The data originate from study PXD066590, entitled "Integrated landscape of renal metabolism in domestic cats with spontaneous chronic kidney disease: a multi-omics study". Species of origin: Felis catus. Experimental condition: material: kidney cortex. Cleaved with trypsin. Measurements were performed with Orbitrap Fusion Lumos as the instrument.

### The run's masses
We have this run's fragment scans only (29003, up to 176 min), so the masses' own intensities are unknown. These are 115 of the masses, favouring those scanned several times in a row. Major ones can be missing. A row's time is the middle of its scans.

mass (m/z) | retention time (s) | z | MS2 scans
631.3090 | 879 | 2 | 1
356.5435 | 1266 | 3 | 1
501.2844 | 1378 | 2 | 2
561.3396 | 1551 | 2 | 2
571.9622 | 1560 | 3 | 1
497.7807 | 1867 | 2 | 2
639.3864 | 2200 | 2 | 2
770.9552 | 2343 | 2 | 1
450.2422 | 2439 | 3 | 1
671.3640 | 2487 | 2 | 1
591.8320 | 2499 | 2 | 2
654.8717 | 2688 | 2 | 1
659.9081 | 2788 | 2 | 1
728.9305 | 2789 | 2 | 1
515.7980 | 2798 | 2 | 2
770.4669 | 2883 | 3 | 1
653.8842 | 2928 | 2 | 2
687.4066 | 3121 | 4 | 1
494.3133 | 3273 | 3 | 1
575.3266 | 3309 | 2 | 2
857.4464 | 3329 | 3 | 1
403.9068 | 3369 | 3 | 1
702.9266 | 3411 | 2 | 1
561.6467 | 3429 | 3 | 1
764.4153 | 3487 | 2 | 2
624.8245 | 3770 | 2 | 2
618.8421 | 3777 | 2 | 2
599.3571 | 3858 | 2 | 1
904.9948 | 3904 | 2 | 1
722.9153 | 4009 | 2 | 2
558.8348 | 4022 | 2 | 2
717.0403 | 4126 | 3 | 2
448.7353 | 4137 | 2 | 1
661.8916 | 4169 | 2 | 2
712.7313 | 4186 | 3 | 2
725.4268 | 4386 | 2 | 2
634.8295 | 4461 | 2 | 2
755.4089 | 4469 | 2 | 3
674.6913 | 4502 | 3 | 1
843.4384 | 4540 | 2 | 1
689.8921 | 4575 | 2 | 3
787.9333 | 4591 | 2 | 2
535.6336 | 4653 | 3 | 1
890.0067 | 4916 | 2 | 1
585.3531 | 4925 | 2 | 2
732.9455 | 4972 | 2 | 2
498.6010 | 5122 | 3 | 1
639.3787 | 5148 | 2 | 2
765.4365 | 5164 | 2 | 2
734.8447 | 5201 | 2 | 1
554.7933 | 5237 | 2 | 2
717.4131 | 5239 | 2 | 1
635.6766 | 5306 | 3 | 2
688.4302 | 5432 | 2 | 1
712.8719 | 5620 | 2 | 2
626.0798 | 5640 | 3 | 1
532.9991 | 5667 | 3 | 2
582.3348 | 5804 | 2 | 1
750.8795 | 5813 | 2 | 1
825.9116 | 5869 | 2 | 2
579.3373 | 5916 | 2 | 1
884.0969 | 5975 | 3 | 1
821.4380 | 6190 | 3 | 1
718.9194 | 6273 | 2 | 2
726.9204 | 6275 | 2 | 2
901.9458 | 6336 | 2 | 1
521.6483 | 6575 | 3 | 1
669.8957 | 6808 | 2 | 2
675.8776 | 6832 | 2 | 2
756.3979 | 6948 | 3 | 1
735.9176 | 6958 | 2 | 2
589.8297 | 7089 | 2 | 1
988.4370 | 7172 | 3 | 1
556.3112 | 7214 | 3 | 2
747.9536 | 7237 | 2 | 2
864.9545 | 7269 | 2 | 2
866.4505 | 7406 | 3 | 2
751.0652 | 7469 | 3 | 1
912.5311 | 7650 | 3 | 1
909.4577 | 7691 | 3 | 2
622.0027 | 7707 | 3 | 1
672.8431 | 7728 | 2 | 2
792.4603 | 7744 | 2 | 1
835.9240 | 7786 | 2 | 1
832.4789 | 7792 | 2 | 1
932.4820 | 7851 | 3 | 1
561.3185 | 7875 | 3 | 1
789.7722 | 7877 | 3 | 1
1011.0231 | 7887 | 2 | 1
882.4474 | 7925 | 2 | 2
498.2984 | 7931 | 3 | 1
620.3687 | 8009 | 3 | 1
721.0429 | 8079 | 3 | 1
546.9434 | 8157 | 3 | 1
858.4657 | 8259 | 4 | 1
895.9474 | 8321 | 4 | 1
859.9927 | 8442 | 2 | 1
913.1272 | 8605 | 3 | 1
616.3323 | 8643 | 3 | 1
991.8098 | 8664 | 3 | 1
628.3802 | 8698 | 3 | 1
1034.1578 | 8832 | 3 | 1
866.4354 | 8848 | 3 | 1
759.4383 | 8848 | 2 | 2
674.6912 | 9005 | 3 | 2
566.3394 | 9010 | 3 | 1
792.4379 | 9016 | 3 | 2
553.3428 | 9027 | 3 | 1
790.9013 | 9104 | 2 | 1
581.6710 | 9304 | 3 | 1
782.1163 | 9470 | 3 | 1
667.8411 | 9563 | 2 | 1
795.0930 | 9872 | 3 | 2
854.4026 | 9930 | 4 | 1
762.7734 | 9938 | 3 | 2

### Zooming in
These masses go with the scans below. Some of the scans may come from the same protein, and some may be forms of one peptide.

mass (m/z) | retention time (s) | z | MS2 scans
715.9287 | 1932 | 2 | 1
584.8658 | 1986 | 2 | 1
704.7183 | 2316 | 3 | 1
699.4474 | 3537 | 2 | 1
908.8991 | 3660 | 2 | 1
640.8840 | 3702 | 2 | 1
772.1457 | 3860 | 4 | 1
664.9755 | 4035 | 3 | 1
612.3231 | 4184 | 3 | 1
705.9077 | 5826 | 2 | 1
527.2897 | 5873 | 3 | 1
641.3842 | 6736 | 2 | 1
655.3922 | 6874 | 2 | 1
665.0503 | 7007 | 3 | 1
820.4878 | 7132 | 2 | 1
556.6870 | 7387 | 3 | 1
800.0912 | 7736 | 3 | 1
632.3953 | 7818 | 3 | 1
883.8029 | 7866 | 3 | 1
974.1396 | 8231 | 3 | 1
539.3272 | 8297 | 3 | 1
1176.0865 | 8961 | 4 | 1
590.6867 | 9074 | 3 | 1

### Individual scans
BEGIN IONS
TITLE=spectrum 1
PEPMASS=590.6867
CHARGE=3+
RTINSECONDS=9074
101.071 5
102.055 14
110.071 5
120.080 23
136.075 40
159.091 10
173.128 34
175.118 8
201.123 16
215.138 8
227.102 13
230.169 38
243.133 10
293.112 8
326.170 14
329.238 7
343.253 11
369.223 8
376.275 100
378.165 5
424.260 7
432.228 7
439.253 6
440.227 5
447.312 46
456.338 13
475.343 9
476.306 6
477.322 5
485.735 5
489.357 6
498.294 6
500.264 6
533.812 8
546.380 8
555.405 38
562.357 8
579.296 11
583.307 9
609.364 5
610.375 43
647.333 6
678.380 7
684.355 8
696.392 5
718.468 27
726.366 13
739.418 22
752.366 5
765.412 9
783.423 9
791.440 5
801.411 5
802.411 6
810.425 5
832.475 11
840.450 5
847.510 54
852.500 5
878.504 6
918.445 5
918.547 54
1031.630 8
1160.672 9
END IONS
Shortlist:
- [TMT6plex]-LLVYEALEYAK[TMT6plex] (prob. 0.99)
Protein: Regulator of microtubule dynamics protein 1 (RMDN1, A0ABI7YKP8)
Identified fragments:
- 376.275: y_1
- 447.312: y_2
- 610.375: y_3
- 739.418: y_4
- 852.500: y_5
- 343.253: b_1
- 456.338: b_2
- 555.405: b_3
- 718.468: b_4
- 847.510: b_5
- 918.547: b_6
- 1031.630: b_7
- 1160.672: b_8
- 215.138: int LE-CO
- 243.133: int LE
- 293.112: int YE
- 102.055: E immonium
- 136.075: Y immonium
- 230.169: cleaved tag

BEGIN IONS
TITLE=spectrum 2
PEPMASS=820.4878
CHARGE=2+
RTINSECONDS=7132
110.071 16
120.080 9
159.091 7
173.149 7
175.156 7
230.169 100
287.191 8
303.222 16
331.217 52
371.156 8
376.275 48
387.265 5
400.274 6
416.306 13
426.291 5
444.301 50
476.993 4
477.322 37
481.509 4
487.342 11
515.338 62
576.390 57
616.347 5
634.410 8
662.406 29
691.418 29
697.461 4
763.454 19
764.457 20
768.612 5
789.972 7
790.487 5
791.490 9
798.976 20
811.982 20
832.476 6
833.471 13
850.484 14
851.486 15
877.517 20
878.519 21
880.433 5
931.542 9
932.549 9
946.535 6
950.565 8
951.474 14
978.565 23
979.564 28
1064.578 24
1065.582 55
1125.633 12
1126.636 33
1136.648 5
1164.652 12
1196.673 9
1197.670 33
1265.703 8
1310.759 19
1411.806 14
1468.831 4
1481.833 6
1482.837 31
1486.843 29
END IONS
Shortlist:
- [TMT6plex]-TLAFTSVDVTK[TMT6plex] (prob. 0.99)
Protein: Thioesterase domain-containing protein (ACOT13, A0ABI7ZDU6)
Identified fragments:
- 376.275: y_1
- 477.322: y_2
- 576.390: y_3
- 691.418: y_4
- 790.487: y_5
- 877.517: y_6
- 978.565: y_7
- 1125.633: y_8
- 1196.673: y_9
- 331.217: b_1
- 444.301: b_2
- 515.338: b_3
- 662.406: b_4
- 763.454: b_5
- 850.484: b_6
- 1064.578: b_8
- 426.291: b_2-H2O
- 832.476: b_6-H2O
- 931.542: b_7-H2O
- 303.222: a_1
- 416.306: a_2
- 487.342: a_3
- 634.410: a_4
- 120.080: F immonium
- 230.169: cleaved tag
- 851.486: b_6 isotope
- 878.519: y_6 isotope
- 932.549: b_7-H2O isotope
- 979.564: y_7 isotope

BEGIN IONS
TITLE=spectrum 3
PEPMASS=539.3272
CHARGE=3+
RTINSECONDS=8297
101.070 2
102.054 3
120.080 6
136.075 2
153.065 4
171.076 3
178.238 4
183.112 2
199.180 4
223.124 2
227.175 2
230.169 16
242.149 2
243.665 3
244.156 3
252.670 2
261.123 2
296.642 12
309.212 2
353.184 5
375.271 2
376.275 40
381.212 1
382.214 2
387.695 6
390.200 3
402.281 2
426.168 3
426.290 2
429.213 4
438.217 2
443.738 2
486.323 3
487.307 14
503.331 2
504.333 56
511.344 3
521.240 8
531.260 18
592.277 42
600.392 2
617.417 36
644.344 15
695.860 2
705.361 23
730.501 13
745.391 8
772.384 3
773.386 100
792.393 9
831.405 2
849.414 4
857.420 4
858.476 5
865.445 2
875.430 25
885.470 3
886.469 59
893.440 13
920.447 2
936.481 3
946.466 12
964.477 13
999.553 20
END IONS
Shortlist:
- [TMT6plex]-DVAEELLLQK[TMT6plex] (prob. 0.99)
Protein: RGS domain-containing protein (RGS22, A0ABI7XZQ2)
Identified fragments:
- 376.275: y_1
- 504.333: y_2
- 252.670: y_2++
- 617.417: y_3
- 309.212: y_3++
- 730.501: y_4
- 644.344: b_4
- 773.386: b_5
- 886.469: b_6
- 999.553: b_7
- 486.323: y_2-H2O
- 244.156: y_2-NH3++
- 600.392: y_3-NH3
- 487.307: a_3
- 745.391: a_5
- 858.476: a_6
- 199.180: int LL-CO
- 227.175: int LL
- 242.149: int LQ
- 101.070: Q immonium
- 102.054: E immonium
- 230.169: cleaved tag

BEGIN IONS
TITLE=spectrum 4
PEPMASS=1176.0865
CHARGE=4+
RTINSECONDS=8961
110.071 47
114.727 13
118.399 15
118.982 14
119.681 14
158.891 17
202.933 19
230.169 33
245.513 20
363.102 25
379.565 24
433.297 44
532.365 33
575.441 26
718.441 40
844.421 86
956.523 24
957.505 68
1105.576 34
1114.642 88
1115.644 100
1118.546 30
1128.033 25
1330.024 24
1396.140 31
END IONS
Shortlist:
- [TMT6plex]-AEDEGIIC[Carbamidomethyl]VEGMAGGAVHIDYNC[Carbamidomethyl]VPSVIYTHPEVAWVGK[TMT6plex] (prob. 0.60)
Protein: Dihydrolipoyl dehydrogenase (DLD, A0ABI7X6D9), if the peptide is right
Identified fragments:
- 433.297: y_2
- 532.365: y_3
- 718.441: y_4
- 1114.642: y_8
- 956.523: y_15++
- 844.421: b_6
- 957.505: b_7
- 110.071: H immonium
- 230.169: cleaved tag
- 1115.644: y_8 isotope

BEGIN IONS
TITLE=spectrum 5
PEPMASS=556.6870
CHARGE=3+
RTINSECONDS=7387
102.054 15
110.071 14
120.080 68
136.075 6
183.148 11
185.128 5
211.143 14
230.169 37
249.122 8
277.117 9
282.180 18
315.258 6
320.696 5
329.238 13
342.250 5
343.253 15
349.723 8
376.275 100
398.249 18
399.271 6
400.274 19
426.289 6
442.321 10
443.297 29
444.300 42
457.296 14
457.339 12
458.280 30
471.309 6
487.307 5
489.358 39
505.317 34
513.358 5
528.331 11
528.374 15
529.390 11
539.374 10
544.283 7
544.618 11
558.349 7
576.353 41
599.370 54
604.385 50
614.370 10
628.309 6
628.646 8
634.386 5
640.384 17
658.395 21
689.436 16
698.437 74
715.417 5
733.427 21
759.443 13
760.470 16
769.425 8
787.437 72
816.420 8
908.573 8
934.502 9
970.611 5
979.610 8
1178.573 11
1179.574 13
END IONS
Shortlist:
- [TMT6plex]-QAVAVPLALAEK[TMT6plex] (prob. 0.98)
Protein: Formimidoyltransferase-cyclodeaminase (FTCD, A0ABI8AES8)
Identified fragments:
- 376.275: y_1
- 505.317: y_2
- 576.353: y_3
- 689.436: y_4
- 760.470: y_5
- 970.611: y_7
- 528.331: b_3
- 599.370: b_4
- 698.437: b_5
- 908.573: b_7
- 979.610: b_8
- 487.307: y_2-H2O
- 558.349: y_3-H2O
- 282.180: int PLA
- 102.054: E immonium
- 230.169: cleaved tag

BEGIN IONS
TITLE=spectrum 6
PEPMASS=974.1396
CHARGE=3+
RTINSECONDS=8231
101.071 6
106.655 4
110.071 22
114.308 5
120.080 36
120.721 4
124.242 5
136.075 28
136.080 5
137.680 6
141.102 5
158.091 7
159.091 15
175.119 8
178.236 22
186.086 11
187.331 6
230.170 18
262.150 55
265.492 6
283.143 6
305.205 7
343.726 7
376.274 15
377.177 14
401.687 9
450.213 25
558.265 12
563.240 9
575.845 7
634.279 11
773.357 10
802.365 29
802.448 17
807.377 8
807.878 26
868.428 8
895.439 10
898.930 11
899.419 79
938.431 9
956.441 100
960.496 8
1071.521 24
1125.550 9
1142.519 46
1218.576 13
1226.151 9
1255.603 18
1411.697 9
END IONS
Shortlist:
- FSSHVGGTLGQFYQGVLWGPPAAADDSR (prob. 0.99)
Protein: Inter-alpha-trypsin inhibitor heavy chain 4 (ITIH4, A0ABI7XZM6)
Identified fragments:
- 175.119: y_1
- 262.150: y_2
- 377.177: y_3
- 563.240: y_5
- 634.279: y_6
- 802.365: y_8
- 401.687: y_8++
- 899.419: y_9
- 450.213: y_9++
- 956.441: y_10
- 1142.519: y_11
- 1255.603: y_12
- 1411.697: y_14
- 558.265: b_5
- 773.357: b_8
- 1071.521: b_11
- 1218.576: b_12
- 158.091: y_1-NH3
- 938.431: y_10-H2O
- 868.428: b_9-H2O
- 186.086: int GQ
- 101.071: Q immonium
- 110.071: H immonium
- 120.080: F immonium
- 136.075: Y immonium
- 159.091: W immonium

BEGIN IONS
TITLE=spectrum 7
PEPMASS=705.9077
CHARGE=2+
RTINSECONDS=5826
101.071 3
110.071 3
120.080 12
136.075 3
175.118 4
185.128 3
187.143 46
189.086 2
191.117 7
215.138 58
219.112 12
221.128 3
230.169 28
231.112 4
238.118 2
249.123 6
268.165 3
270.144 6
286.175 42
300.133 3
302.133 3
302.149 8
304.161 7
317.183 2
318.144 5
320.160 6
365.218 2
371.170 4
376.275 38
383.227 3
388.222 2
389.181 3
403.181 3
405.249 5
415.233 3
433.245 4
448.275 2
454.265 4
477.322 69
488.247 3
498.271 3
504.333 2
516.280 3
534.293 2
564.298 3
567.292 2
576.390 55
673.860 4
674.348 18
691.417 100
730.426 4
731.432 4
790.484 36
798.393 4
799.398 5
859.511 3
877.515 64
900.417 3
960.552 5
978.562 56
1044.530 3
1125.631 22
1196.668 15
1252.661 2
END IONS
Compared with scan 2, the neutral mass is about 229.16 Da lighter. Recurring here: that scan's y_2, y_3, y_4, y_5, y_6, y_7, y_8 and y_9. Shifted by that mass: that scan's b_2 to 215.138, b_3 to 286.175, b_4 to 433.245, b_5 to 534.293.
Shortlist:
- TLAFTSVDVTK[TMT6plex] (prob. 0.99)
Protein: Thioesterase domain-containing protein (ACOT13, A0ABI7ZDU6)
Identified fragments:
- 376.275: y_1
- 477.322: y_2
- 576.390: y_3
- 691.417: y_4
- 790.484: y_5
- 877.515: y_6
- 978.562: y_7
- 1125.631: y_8
- 1196.668: y_9
- 215.138: b_2
- 286.175: b_3
- 433.245: b_4
- 534.293: b_5
- 859.511: y_6-H2O
- 960.552: y_7-H2O
- 268.165: b_3-H2O
- 415.233: b_4-H2O
- 516.280: b_5-H2O
- 187.143: a_2
- 405.249: a_4
- 185.128: int LA
- 189.086: int TS
- 191.117: int AF-CO
- 219.112: int AF
- 221.128: int FT-CO
- 231.112: int FT-H2O
- 249.123: int FT
- 302.133: int SVD
- 302.149: int AFT-H2O
- 320.160: int AFT
- 403.181: int TSVD
- 120.080: F immonium
- 230.169: cleaved tag

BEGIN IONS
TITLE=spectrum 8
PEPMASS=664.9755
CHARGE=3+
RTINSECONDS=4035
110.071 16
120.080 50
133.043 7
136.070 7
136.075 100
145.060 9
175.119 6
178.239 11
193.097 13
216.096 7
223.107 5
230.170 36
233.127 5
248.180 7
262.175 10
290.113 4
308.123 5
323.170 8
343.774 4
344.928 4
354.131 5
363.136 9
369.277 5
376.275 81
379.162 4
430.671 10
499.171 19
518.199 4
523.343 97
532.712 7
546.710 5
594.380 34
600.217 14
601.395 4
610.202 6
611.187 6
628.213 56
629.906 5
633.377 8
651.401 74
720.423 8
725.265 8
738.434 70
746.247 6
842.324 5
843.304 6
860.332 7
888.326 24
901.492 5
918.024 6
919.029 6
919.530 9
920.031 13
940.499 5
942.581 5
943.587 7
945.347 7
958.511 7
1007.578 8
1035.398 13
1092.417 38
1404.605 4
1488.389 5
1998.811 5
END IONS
Shortlist: unassigned

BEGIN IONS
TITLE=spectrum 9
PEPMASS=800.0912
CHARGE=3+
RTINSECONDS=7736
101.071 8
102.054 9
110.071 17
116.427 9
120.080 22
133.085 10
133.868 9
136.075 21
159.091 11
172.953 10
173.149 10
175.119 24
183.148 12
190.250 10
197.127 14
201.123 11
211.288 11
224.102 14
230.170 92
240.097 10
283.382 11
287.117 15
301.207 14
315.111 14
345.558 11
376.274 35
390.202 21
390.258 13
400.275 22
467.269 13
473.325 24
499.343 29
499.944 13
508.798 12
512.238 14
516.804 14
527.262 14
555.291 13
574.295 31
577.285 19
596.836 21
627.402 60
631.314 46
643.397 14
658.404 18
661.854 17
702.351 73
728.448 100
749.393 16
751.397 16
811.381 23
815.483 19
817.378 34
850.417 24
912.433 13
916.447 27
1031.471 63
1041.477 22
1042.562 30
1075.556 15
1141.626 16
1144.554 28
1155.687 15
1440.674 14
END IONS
Shortlist:
- [TMT6plex]-AVVQTPGC[Carbamidomethyl]VLLDVDAGPSTNR (prob. 0.99)
Protein: Formimidoyltransferase-cyclodeaminase (FTCD, A0ABI8AES8)
Identified fragments:
- 175.119: y_1
- 574.295: y_5
- 631.314: y_6
- 702.351: y_7
- 817.378: y_8
- 916.447: y_9
- 1031.471: y_10
- 1144.554: y_11
- 301.207: b_1
- 400.275: b_2
- 499.343: b_3
- 627.402: b_4
- 728.448: b_5
- 1042.562: b_8
- 1141.626: b_9
- 315.111: int PGC[Carbamidomethyl]
- 527.262: int PGC[Carbamidomethyl]VL
- 101.071: Q immonium
- 230.170: cleaved tag

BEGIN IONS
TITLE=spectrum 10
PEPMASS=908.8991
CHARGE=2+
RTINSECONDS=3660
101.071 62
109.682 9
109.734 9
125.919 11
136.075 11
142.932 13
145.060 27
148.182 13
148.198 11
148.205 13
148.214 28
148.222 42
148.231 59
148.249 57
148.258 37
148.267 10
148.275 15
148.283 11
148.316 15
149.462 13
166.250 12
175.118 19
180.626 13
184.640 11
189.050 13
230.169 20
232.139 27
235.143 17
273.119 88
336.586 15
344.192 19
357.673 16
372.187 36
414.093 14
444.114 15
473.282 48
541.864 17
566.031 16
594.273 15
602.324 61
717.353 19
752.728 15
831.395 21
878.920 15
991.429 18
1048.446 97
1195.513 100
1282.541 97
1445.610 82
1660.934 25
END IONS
Shortlist:
- SGQVYSFGC[Carbamidomethyl]NDEGALGR (prob. 0.99)
Protein: RCC1-like domain-containing protein (RCC1, A0ABI7ZWZ1)
Identified fragments:
- 175.118: y_1
- 232.139: y_2
- 473.282: y_5
- 602.324: y_6
- 717.353: y_7
- 831.395: y_8
- 991.429: y_9
- 1048.446: y_10
- 1195.513: y_11
- 1282.541: y_12
- 1445.610: y_13
- 145.060: b_2
- 273.119: b_3
- 372.187: b_4
- 344.192: a_4
- 101.071: Q immonium
- 136.075: Y immonium

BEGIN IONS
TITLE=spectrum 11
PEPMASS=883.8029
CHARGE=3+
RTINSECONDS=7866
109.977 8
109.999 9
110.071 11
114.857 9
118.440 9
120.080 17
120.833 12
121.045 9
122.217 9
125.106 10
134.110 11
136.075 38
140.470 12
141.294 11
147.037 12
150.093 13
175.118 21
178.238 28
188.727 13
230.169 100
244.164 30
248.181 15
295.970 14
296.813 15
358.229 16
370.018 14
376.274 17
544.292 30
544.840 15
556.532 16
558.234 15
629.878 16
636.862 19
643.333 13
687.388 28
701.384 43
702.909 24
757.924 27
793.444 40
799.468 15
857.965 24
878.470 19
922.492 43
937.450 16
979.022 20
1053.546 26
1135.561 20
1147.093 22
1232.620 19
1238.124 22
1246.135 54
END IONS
Shortlist:
- [TMT6plex]-QADLEK[TMT6plex]EELAEELTSSVSGR (prob. 0.99)
Protein: Myosin heavy chain 11 (MYH11, A0ABI7XPR3)
Identified fragments:
- 175.118: y_1
- 1135.561: y_11
- 1053.546: y_17++
- 358.229: b_1
- 544.292: b_3
- 636.862: b_7++
- 701.384: b_8++
- 757.924: b_9++
- 793.444: b_10++
- 857.965: b_11++
- 922.492: b_12++
- 979.022: b_13++
- 230.169: cleaved tag

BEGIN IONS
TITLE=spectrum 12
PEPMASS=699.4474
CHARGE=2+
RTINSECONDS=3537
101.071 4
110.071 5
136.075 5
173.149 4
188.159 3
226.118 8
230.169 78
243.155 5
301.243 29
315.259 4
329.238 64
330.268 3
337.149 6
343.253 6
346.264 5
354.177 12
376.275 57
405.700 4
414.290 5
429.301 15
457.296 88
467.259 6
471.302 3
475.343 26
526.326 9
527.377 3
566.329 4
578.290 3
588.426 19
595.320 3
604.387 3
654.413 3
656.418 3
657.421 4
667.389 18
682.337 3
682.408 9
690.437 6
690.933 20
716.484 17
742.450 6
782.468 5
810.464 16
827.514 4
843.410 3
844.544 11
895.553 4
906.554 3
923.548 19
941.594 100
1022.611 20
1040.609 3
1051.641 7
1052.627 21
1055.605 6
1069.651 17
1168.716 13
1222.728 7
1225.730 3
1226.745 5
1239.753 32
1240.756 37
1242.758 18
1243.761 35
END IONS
Shortlist:
- [TMT6plex]-VQPQQLVK[TMT6plex] (prob. 0.99)
Protein: Inter-alpha-trypsin inhibitor heavy chain 4 (ITIH4, A0ABI7XZM6)
Identified fragments:
- 376.275: y_1
- 475.343: y_2
- 588.426: y_3
- 716.484: y_4
- 844.544: y_5
- 941.594: y_6
- 471.302: y_6++
- 1069.651: y_7
- 329.238: b_1
- 457.296: b_2
- 682.408: b_4
- 810.464: b_5
- 923.548: b_6
- 1022.611: b_7
- 827.514: y_5-NH3
- 1052.627: y_7-NH3
- 301.243: a_1
- 429.301: a_2
- 654.413: a_4
- 782.468: a_5
- 895.553: a_6
- 690.437: precursor-H2O++
- 690.933: precursor-NH3++
- 226.118: int QP
- 354.177: int QPQ
- 467.259: int PQQL
- 566.329: int PQQLV
- 101.071: Q immonium
- 230.169: cleaved tag

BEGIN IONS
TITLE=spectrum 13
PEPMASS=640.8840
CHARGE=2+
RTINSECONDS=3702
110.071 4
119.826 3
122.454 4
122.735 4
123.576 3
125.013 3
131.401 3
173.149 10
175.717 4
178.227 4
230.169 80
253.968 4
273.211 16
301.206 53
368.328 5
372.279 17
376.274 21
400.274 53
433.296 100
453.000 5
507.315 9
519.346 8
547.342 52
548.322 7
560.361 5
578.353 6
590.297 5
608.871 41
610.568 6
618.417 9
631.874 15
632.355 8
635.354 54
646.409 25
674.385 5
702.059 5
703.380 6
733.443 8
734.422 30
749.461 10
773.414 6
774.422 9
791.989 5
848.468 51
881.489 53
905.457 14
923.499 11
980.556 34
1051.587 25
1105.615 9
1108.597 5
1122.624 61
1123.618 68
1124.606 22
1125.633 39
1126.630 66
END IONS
Shortlist:
- [TMT6plex]-AVFVSDGK[TMT6plex] (prob. 0.99)
Protein: Coronin (CORO1A, A0ABI7ZW80)
Identified fragments:
- 376.274: y_1
- 433.296: y_2
- 548.322: y_3
- 635.354: y_4
- 734.422: y_5
- 881.489: y_6
- 980.556: y_7
- 301.206: b_1
- 400.274: b_2
- 547.342: b_3
- 646.409: b_4
- 733.443: b_5
- 848.468: b_6
- 273.211: a_1
- 372.279: a_2
- 519.346: a_3
- 618.417: a_4
- 631.874: precursor-H2O++
- 230.169: cleaved tag

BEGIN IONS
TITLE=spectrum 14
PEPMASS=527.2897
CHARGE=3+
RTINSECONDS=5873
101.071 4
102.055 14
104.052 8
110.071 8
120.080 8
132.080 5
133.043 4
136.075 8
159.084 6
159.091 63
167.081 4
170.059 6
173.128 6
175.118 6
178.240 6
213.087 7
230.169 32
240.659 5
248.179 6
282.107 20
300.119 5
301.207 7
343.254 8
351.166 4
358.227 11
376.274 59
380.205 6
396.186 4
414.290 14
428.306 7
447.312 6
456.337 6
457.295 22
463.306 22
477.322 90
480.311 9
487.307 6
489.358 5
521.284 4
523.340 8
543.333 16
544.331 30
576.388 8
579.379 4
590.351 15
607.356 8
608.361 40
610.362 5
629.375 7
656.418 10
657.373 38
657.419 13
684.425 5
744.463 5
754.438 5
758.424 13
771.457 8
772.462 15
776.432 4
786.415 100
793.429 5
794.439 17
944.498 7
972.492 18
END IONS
Shortlist:
- [TMT6plex]-QVAEEWMTK[TMT6plex] (prob. 0.99)
Protein: N-acetylneuraminate lyase (NPL, A0ABI7WEC0)
Identified fragments:
- 376.274: y_1
- 477.322: y_2
- 608.361: y_3
- 794.439: y_4
- 358.227: b_1
- 457.295: b_2
- 657.373: b_4
- 786.415: b_5
- 972.492: b_6
- 590.351: y_3-H2O
- 776.432: y_4-H2O
- 629.375: a_4
- 758.424: a_5
- 944.498: a_6
- 521.284: precursor-H2O+++
- 101.071: Q immonium
- 102.055: E immonium
- 104.052: M immonium
- 159.091: W immonium
- 230.169: cleaved tag

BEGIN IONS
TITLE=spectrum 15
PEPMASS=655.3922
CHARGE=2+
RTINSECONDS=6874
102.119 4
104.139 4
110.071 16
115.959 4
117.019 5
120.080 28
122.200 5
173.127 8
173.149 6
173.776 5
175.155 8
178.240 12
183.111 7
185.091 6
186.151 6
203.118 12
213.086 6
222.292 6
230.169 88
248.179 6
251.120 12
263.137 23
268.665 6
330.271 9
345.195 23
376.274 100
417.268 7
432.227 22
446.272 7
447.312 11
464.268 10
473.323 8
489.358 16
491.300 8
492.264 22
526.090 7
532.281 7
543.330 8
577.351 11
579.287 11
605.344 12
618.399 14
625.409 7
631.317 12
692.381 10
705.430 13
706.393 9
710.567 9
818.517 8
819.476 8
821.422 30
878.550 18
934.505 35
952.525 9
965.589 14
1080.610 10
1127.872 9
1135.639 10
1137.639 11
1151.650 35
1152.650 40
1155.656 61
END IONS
Shortlist:
- [TMT6plex]-DFLSEIK[TMT6plex] (prob. 0.80)
- [TMT6plex]-DFITLDK[TMT6plex] (prob. 0.20)
The evidence is split between these peptides.
Protein: Olfactory receptor (OR8S1, A0ABI8AIX0), if the peptide is right
Identified fragments, taking the likeliest candidate:
- 376.274: y_1
- 489.358: y_2
- 618.399: y_3
- 705.430: y_4
- 818.517: y_5
- 965.589: y_6
- 345.195: b_1
- 492.264: b_2
- 605.344: b_3
- 692.381: b_4
- 821.422: b_5
- 934.505: b_6
- 464.268: a_2
- 577.351: a_3
- 120.080: F immonium
- 230.169: cleaved tag

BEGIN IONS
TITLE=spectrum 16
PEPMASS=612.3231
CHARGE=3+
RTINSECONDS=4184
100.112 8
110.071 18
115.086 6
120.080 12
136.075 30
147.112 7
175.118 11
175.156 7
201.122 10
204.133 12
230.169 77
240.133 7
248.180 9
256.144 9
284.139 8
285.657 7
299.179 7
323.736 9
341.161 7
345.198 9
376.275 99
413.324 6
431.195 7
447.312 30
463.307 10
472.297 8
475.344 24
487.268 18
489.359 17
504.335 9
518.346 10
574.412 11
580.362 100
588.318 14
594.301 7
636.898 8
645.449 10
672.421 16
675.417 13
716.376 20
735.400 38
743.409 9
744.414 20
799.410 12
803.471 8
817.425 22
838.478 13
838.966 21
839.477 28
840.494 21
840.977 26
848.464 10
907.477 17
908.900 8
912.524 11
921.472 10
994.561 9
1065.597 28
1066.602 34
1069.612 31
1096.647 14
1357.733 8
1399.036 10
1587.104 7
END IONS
Shortlist:
- [TMT6plex]-DAATQTPWGC[Carbamidomethyl]AAK[TMT6plex] (prob. 0.99)
Protein: KN motif and ankyrin repeat domains 3 (KANK3, A0ABI8ASA8)
Identified fragments:
- 376.275: y_1
- 447.312: y_2
- 518.346: y_3
- 735.400: y_5
- 921.472: y_6
- 345.198: b_1
- 487.268: b_3
- 588.318: b_4
- 716.376: b_5
- 817.425: b_6
- 799.410: b_6-H2O
- 341.161: int PWG
- 230.169: cleaved tag

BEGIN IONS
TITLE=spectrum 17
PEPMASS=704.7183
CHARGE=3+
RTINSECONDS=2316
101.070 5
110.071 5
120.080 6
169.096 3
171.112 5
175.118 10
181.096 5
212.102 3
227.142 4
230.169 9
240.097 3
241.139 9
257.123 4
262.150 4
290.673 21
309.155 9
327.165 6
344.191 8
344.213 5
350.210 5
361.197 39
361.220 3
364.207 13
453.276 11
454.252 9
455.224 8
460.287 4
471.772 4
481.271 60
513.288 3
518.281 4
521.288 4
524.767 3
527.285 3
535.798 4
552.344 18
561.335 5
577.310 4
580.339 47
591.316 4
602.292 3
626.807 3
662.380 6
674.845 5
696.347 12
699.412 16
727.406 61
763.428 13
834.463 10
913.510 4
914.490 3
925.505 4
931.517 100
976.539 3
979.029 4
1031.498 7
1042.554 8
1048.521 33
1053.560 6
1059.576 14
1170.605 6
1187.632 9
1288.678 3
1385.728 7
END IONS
Shortlist:
- [TMT6plex]-GGHVFPTQQPATTTVVSR (prob. 0.99)
Protein: P-type domain-containing protein (MGAM, A0ABI7Z024)
Identified fragments:
- 175.118: y_1
- 262.150: y_2
- 361.220: y_3
- 460.287: y_4
- 561.335: y_5
- 662.380: y_6
- 763.428: y_7
- 834.463: y_8
- 931.517: y_9
- 1059.576: y_10
- 1187.632: y_11
- 1288.678: y_12
- 1385.728: y_13
- 344.213: b_2
- 481.271: b_3
- 241.139: b_3++
- 580.339: b_4
- 290.673: b_4++
- 727.406: b_5
- 364.207: b_5++
- 925.505: b_7
- 1053.560: b_8
- 527.285: b_8++
- 591.316: b_9++
- 344.191: y_3-NH3
- 913.510: y_9-H2O
- 914.490: y_9-NH3
- 1042.554: y_10-NH3
- 521.288: y_10-H2O++
- 1170.605: y_11-NH3
- 454.252: b_7-H2O++
- 518.281: b_8-H2O++
- 453.276: a_3
- 552.344: a_4
- 699.412: a_5
- 169.096: int PA
- 257.123: int QQ
- 309.155: int PTQ-H2O
- 327.165: int PTQ
- 455.224: int PTQQ
- 101.070: Q immonium
- 110.071: H immonium
- 120.080: F immonium
- 230.169: cleaved tag

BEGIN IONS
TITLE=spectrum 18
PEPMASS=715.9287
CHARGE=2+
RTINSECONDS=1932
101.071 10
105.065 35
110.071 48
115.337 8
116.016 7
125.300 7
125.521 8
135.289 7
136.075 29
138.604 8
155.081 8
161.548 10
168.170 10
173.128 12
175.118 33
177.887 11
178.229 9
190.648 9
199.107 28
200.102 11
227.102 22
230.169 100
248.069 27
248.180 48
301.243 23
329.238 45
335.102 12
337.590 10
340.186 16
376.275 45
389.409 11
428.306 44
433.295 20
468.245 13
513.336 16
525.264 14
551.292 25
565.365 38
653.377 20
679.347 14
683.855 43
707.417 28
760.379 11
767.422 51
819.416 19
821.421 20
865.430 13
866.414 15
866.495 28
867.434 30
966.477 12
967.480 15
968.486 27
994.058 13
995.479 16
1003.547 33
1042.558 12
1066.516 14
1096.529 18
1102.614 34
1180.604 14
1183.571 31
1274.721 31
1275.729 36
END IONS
Shortlist:
- [TMT6plex]-VVHVNGYGK[TMT6plex] (prob. 0.99)
Protein: Dihydrolipoyl dehydrogenase (DLD, A0ABI7X6D9)
Identified fragments:
- 376.275: y_1
- 433.295: y_2
- 653.377: y_4
- 767.422: y_5
- 866.495: y_6
- 1003.547: y_7
- 1102.614: y_8
- 329.238: b_1
- 428.306: b_2
- 565.365: b_3
- 301.243: a_1
- 707.417: precursor-NH3++
- 110.071: H immonium
- 136.075: Y immonium
- 230.169: cleaved tag

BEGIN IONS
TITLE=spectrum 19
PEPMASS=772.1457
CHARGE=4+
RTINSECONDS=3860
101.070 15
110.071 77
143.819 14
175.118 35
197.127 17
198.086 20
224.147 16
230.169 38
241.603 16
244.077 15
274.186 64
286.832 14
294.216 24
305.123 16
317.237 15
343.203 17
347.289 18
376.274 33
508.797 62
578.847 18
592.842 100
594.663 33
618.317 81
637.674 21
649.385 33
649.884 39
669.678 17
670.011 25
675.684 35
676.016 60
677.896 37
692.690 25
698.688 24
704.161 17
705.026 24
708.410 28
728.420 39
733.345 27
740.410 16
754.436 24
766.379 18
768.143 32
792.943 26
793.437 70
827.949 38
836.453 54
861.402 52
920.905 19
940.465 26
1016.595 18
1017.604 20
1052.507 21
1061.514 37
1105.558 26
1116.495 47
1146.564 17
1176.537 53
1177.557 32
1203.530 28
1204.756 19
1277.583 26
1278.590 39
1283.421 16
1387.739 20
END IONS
Shortlist:
- [TMT6plex]-K[TMT6plex]WENPALGTESHTDSLQN[Deamidated]GSAEVR (prob. 0.99)
Protein: LIM zinc-binding domain-containing protein (LIMA1, A0ABI8ABU0)
Identified fragments:
- 175.118: y_1
- 274.186: y_2
- 618.317: y_6
- 733.345: y_7
- 861.402: y_8
- 1061.514: y_10
- 1176.537: y_11
- 1277.583: y_12
- 294.216: b_1++
- 1016.595: b_4
- 508.797: b_4++
- 592.842: b_6++
- 649.385: b_7++
- 677.896: b_8++
- 728.420: b_9++
- 792.943: b_10++
- 836.453: b_11++
- 675.684: b_14+++
- 827.949: b_11-NH3++
- 101.070: Q immonium
- 110.071: H immonium
- 230.169: cleaved tag
- 649.884: b_7++ isotope
- 676.016: b_14+++ isotope
- 1017.604: b_4 isotope
- 1278.590: y_12 isotope

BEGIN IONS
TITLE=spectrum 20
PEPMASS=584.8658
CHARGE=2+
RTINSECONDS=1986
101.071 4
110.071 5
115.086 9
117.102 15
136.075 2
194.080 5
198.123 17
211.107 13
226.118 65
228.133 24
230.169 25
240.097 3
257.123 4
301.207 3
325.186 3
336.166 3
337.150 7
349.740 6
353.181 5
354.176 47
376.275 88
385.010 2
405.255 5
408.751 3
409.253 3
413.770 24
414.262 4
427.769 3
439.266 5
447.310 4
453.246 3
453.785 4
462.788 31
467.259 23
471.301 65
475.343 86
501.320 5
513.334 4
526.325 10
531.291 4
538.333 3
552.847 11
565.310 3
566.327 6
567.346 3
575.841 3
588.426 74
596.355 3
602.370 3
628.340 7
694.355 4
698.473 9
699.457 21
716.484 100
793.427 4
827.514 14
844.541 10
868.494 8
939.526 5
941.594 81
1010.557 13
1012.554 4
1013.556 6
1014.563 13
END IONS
Against scan 12, the neutral mass is about 229.16 Da lighter. The peaks in common include scan 12's y_1, y_2, y_3, y_4, y_5, y_6 and y_6++. Shifted by that mass: that scan's b_2 to 228.133, b_4 to 453.246.
Shortlist:
- VQPQQLVK[TMT6plex] (prob. 0.99)
Protein: Inter-alpha-trypsin inhibitor heavy chain 4 (ITIH4, A0ABI7XZM6)
Identified fragments:
- 376.275: y_1
- 475.343: y_2
- 588.426: y_3
- 716.484: y_4
- 844.541: y_5
- 941.594: y_6
- 471.301: y_6++
- 228.133: b_2
- 325.186: b_3
- 453.246: b_4
- 698.473: y_4-H2O
- 699.457: y_4-NH3
- 827.514: y_5-NH3
- 414.262: y_5-NH3++
- 462.788: y_6-NH3++
- 211.107: b_2-NH3
- 198.123: int QP-CO
- 226.118: int QP
- 257.123: int QQ
- 354.176: int QPQ
- 467.259: int PQQL
- 566.327: int PQQLV
- 101.071: Q immonium
- 230.169: cleaved tag

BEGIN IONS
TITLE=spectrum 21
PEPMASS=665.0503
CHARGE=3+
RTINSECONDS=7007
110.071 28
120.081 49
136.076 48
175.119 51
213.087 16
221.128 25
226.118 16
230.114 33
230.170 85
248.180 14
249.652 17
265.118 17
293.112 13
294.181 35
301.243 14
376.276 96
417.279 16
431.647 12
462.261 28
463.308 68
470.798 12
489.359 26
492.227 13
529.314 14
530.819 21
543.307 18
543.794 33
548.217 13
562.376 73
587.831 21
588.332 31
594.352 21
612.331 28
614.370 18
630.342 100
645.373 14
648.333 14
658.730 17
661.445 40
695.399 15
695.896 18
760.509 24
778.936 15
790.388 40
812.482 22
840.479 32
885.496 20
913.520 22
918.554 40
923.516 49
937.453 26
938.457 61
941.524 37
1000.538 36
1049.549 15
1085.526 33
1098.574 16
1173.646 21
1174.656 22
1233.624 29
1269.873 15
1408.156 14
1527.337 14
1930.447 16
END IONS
Shortlist:
- [TMT6plex]-GNAASPLTYEVVVSK[TMT6plex] (prob. 0.99)
Protein: P-type domain-containing protein (MGAM, A0ABI7Z024)
Identified fragments:
- 376.276: y_1
- 463.308: y_2
- 562.376: y_3
- 661.445: y_4
- 760.509: y_5
- 543.307: b_4
- 630.342: b_5
- 840.479: b_7
- 941.524: b_8
- 1233.624: b_10
- 612.331: b_5-H2O
- 923.516: b_8-H2O
- 812.482: a_7
- 230.114: int AAS
- 136.076: Y immonium
- 230.170: cleaved tag

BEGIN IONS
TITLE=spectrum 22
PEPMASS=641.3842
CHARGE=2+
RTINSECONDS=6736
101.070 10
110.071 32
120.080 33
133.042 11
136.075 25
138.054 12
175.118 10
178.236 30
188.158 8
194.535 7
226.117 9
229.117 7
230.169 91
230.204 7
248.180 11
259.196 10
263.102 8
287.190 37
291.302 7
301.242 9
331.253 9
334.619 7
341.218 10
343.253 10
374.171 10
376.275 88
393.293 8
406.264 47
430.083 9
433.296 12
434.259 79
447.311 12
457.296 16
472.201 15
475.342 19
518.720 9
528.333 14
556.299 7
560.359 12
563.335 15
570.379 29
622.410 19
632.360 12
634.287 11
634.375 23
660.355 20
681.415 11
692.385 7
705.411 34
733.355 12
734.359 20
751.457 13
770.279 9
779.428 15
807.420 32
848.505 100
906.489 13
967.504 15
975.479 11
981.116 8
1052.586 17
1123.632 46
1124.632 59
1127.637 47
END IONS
Shortlist:
- [TMT6plex]-GFPEFVK[TMT6plex] (prob. 0.99)
Protein: P-type domain-containing protein (MGAM, A0ABI7Z024)
Identified fragments:
- 376.275: y_1
- 475.342: y_2
- 622.410: y_3
- 751.457: y_4
- 848.505: y_5
- 287.190: b_1
- 434.259: b_2
- 660.355: b_4
- 807.420: b_5
- 906.489: b_6
- 259.196: a_1
- 406.264: a_2
- 632.360: a_4
- 779.428: a_5
- 374.171: int FPE
- 120.080: F immonium
- 230.169: cleaved tag
Probably co-isolated: [TMT6plex]-GLYAAFDC[Carbamidomethyl]TATM[Oxidation]K[TMT6plex], 3+, precursor 641.66. Ions: b_3 563.335, b_4 634.375, b_5 705.411, b_7 967.504

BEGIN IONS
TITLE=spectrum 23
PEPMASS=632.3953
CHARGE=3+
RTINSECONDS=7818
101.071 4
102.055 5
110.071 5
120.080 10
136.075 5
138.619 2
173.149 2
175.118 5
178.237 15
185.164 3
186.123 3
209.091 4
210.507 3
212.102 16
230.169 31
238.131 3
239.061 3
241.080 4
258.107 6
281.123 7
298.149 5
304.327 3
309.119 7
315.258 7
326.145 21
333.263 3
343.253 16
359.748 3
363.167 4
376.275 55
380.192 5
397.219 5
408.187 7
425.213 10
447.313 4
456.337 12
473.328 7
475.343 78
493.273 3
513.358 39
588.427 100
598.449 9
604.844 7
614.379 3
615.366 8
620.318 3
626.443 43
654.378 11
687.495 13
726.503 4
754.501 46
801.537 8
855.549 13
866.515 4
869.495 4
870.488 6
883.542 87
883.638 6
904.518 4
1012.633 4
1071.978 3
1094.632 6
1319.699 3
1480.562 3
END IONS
Shortlist:
- [TMT6plex]-ILGIQEPNNVIVK[TMT6plex] (prob. 0.99)
Protein: P-type domain-containing protein (MGAM, A0ABI7Z024)
Identified fragments:
- 376.275: y_1
- 475.343: y_2
- 588.427: y_3
- 687.495: y_4
- 801.537: y_5
- 1012.633: y_7
- 343.253: b_1
- 456.337: b_2
- 513.358: b_3
- 626.443: b_4
- 754.501: b_5
- 883.542: b_6
- 1094.632: b_8
- 866.515: b_6-NH3
- 315.258: a_1
- 598.449: a_4
- 726.503: a_5
- 855.549: a_6
- 212.102: int PN
- 258.107: int QE
- 326.145: int PNN
- 425.213: int PNNV
- 101.071: Q immonium
- 102.055: E immonium
- 230.169: cleaved tag

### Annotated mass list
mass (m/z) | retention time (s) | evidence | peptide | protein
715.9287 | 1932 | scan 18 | [TMT6plex]-VVHVNGYGK[TMT6plex] | DLD
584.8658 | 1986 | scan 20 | VQPQQLVK[TMT6plex] | ITIH4
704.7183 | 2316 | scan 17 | [TMT6plex]-GGHVFPTQQPATTTVVSR | MGAM
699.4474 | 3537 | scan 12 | [TMT6plex]-VQPQQLVK[TMT6plex] | ITIH4
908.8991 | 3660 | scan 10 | SGQVYSFGC[Carbamidomethyl]NDEGALGR | RCC1
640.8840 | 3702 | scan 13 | [TMT6plex]-AVFVSDGK[TMT6plex] | CORO1A
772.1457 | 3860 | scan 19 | [TMT6plex]-K[TMT6plex]WENPALGTESHTDSLQN[Deamidated]GSAEVR | LIMA1
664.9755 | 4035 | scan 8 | unknown | -
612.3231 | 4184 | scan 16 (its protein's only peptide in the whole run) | [TMT6plex]-DAATQTPWGC[Carbamidomethyl]AAK[TMT6plex] | KANK3 (rests on one peptide)
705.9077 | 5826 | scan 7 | TLAFTSVDVTK[TMT6plex] | ACOT13
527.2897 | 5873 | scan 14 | [TMT6plex]-QVAEEWMTK[TMT6plex] | NPL
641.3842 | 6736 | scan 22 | [TMT6plex]-GFPEFVK[TMT6plex] | MGAM
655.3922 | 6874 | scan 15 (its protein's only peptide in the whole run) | [TMT6plex]-DFLSEIK[TMT6plex] (uncertain) | OR8S1, if the peptide is right (rests on one peptide)
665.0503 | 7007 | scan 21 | [TMT6plex]-GNAASPLTYEVVVSK[TMT6plex] | MGAM
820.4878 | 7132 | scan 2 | [TMT6plex]-TLAFTSVDVTK[TMT6plex] | ACOT13
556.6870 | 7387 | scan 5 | [TMT6plex]-QAVAVPLALAEK[TMT6plex] | FTCD
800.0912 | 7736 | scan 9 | [TMT6plex]-AVVQTPGC[Carbamidomethyl]VLLDVDAGPSTNR | FTCD
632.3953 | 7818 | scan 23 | [TMT6plex]-ILGIQEPNNVIVK[TMT6plex] | MGAM
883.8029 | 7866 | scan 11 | [TMT6plex]-QADLEK[TMT6plex]EELAEELTSSVSGR | MYH11
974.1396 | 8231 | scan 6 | FSSHVGGTLGQFYQGVLWGPPAAADDSR | ITIH4
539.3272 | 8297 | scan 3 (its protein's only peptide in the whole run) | [TMT6plex]-DVAEELLLQK[TMT6plex] | RGS22 (rests on one peptide)
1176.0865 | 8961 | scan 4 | [TMT6plex]-AEDEGIIC[Carbamidomethyl]VEGMAGGAVHIDYNC[Carbamidomethyl]VPSVIYTHPEVAWVGK[TMT6plex] (uncertain) | DLD, if the peptide is right
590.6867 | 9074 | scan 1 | [TMT6plex]-LLVYEALEYAK[TMT6plex] | RMDN1

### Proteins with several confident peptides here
- Scans 5 and 9: 2 peptides of Formimidoyltransferase-cyclodeaminase (FTCD, A0ABI8AES8). These scans cover residues 26-46 and 446-457 of its 541 residues.
- Scans 6, 12 and 20: 2 peptides of Inter-alpha-trypsin inhibitor heavy chain 4 (ITIH4, A0ABI7XZM6). These scans cover residues 218-225 and 925-952 of its 988 residues.
- Scans 17, 21, 22 and 23: 4 peptides of P-type domain-containing protein (MGAM, A0ABI7Z024). These scans cover residues 172-186, 397-403, 782-799 and 869-881 of its 1824 residues.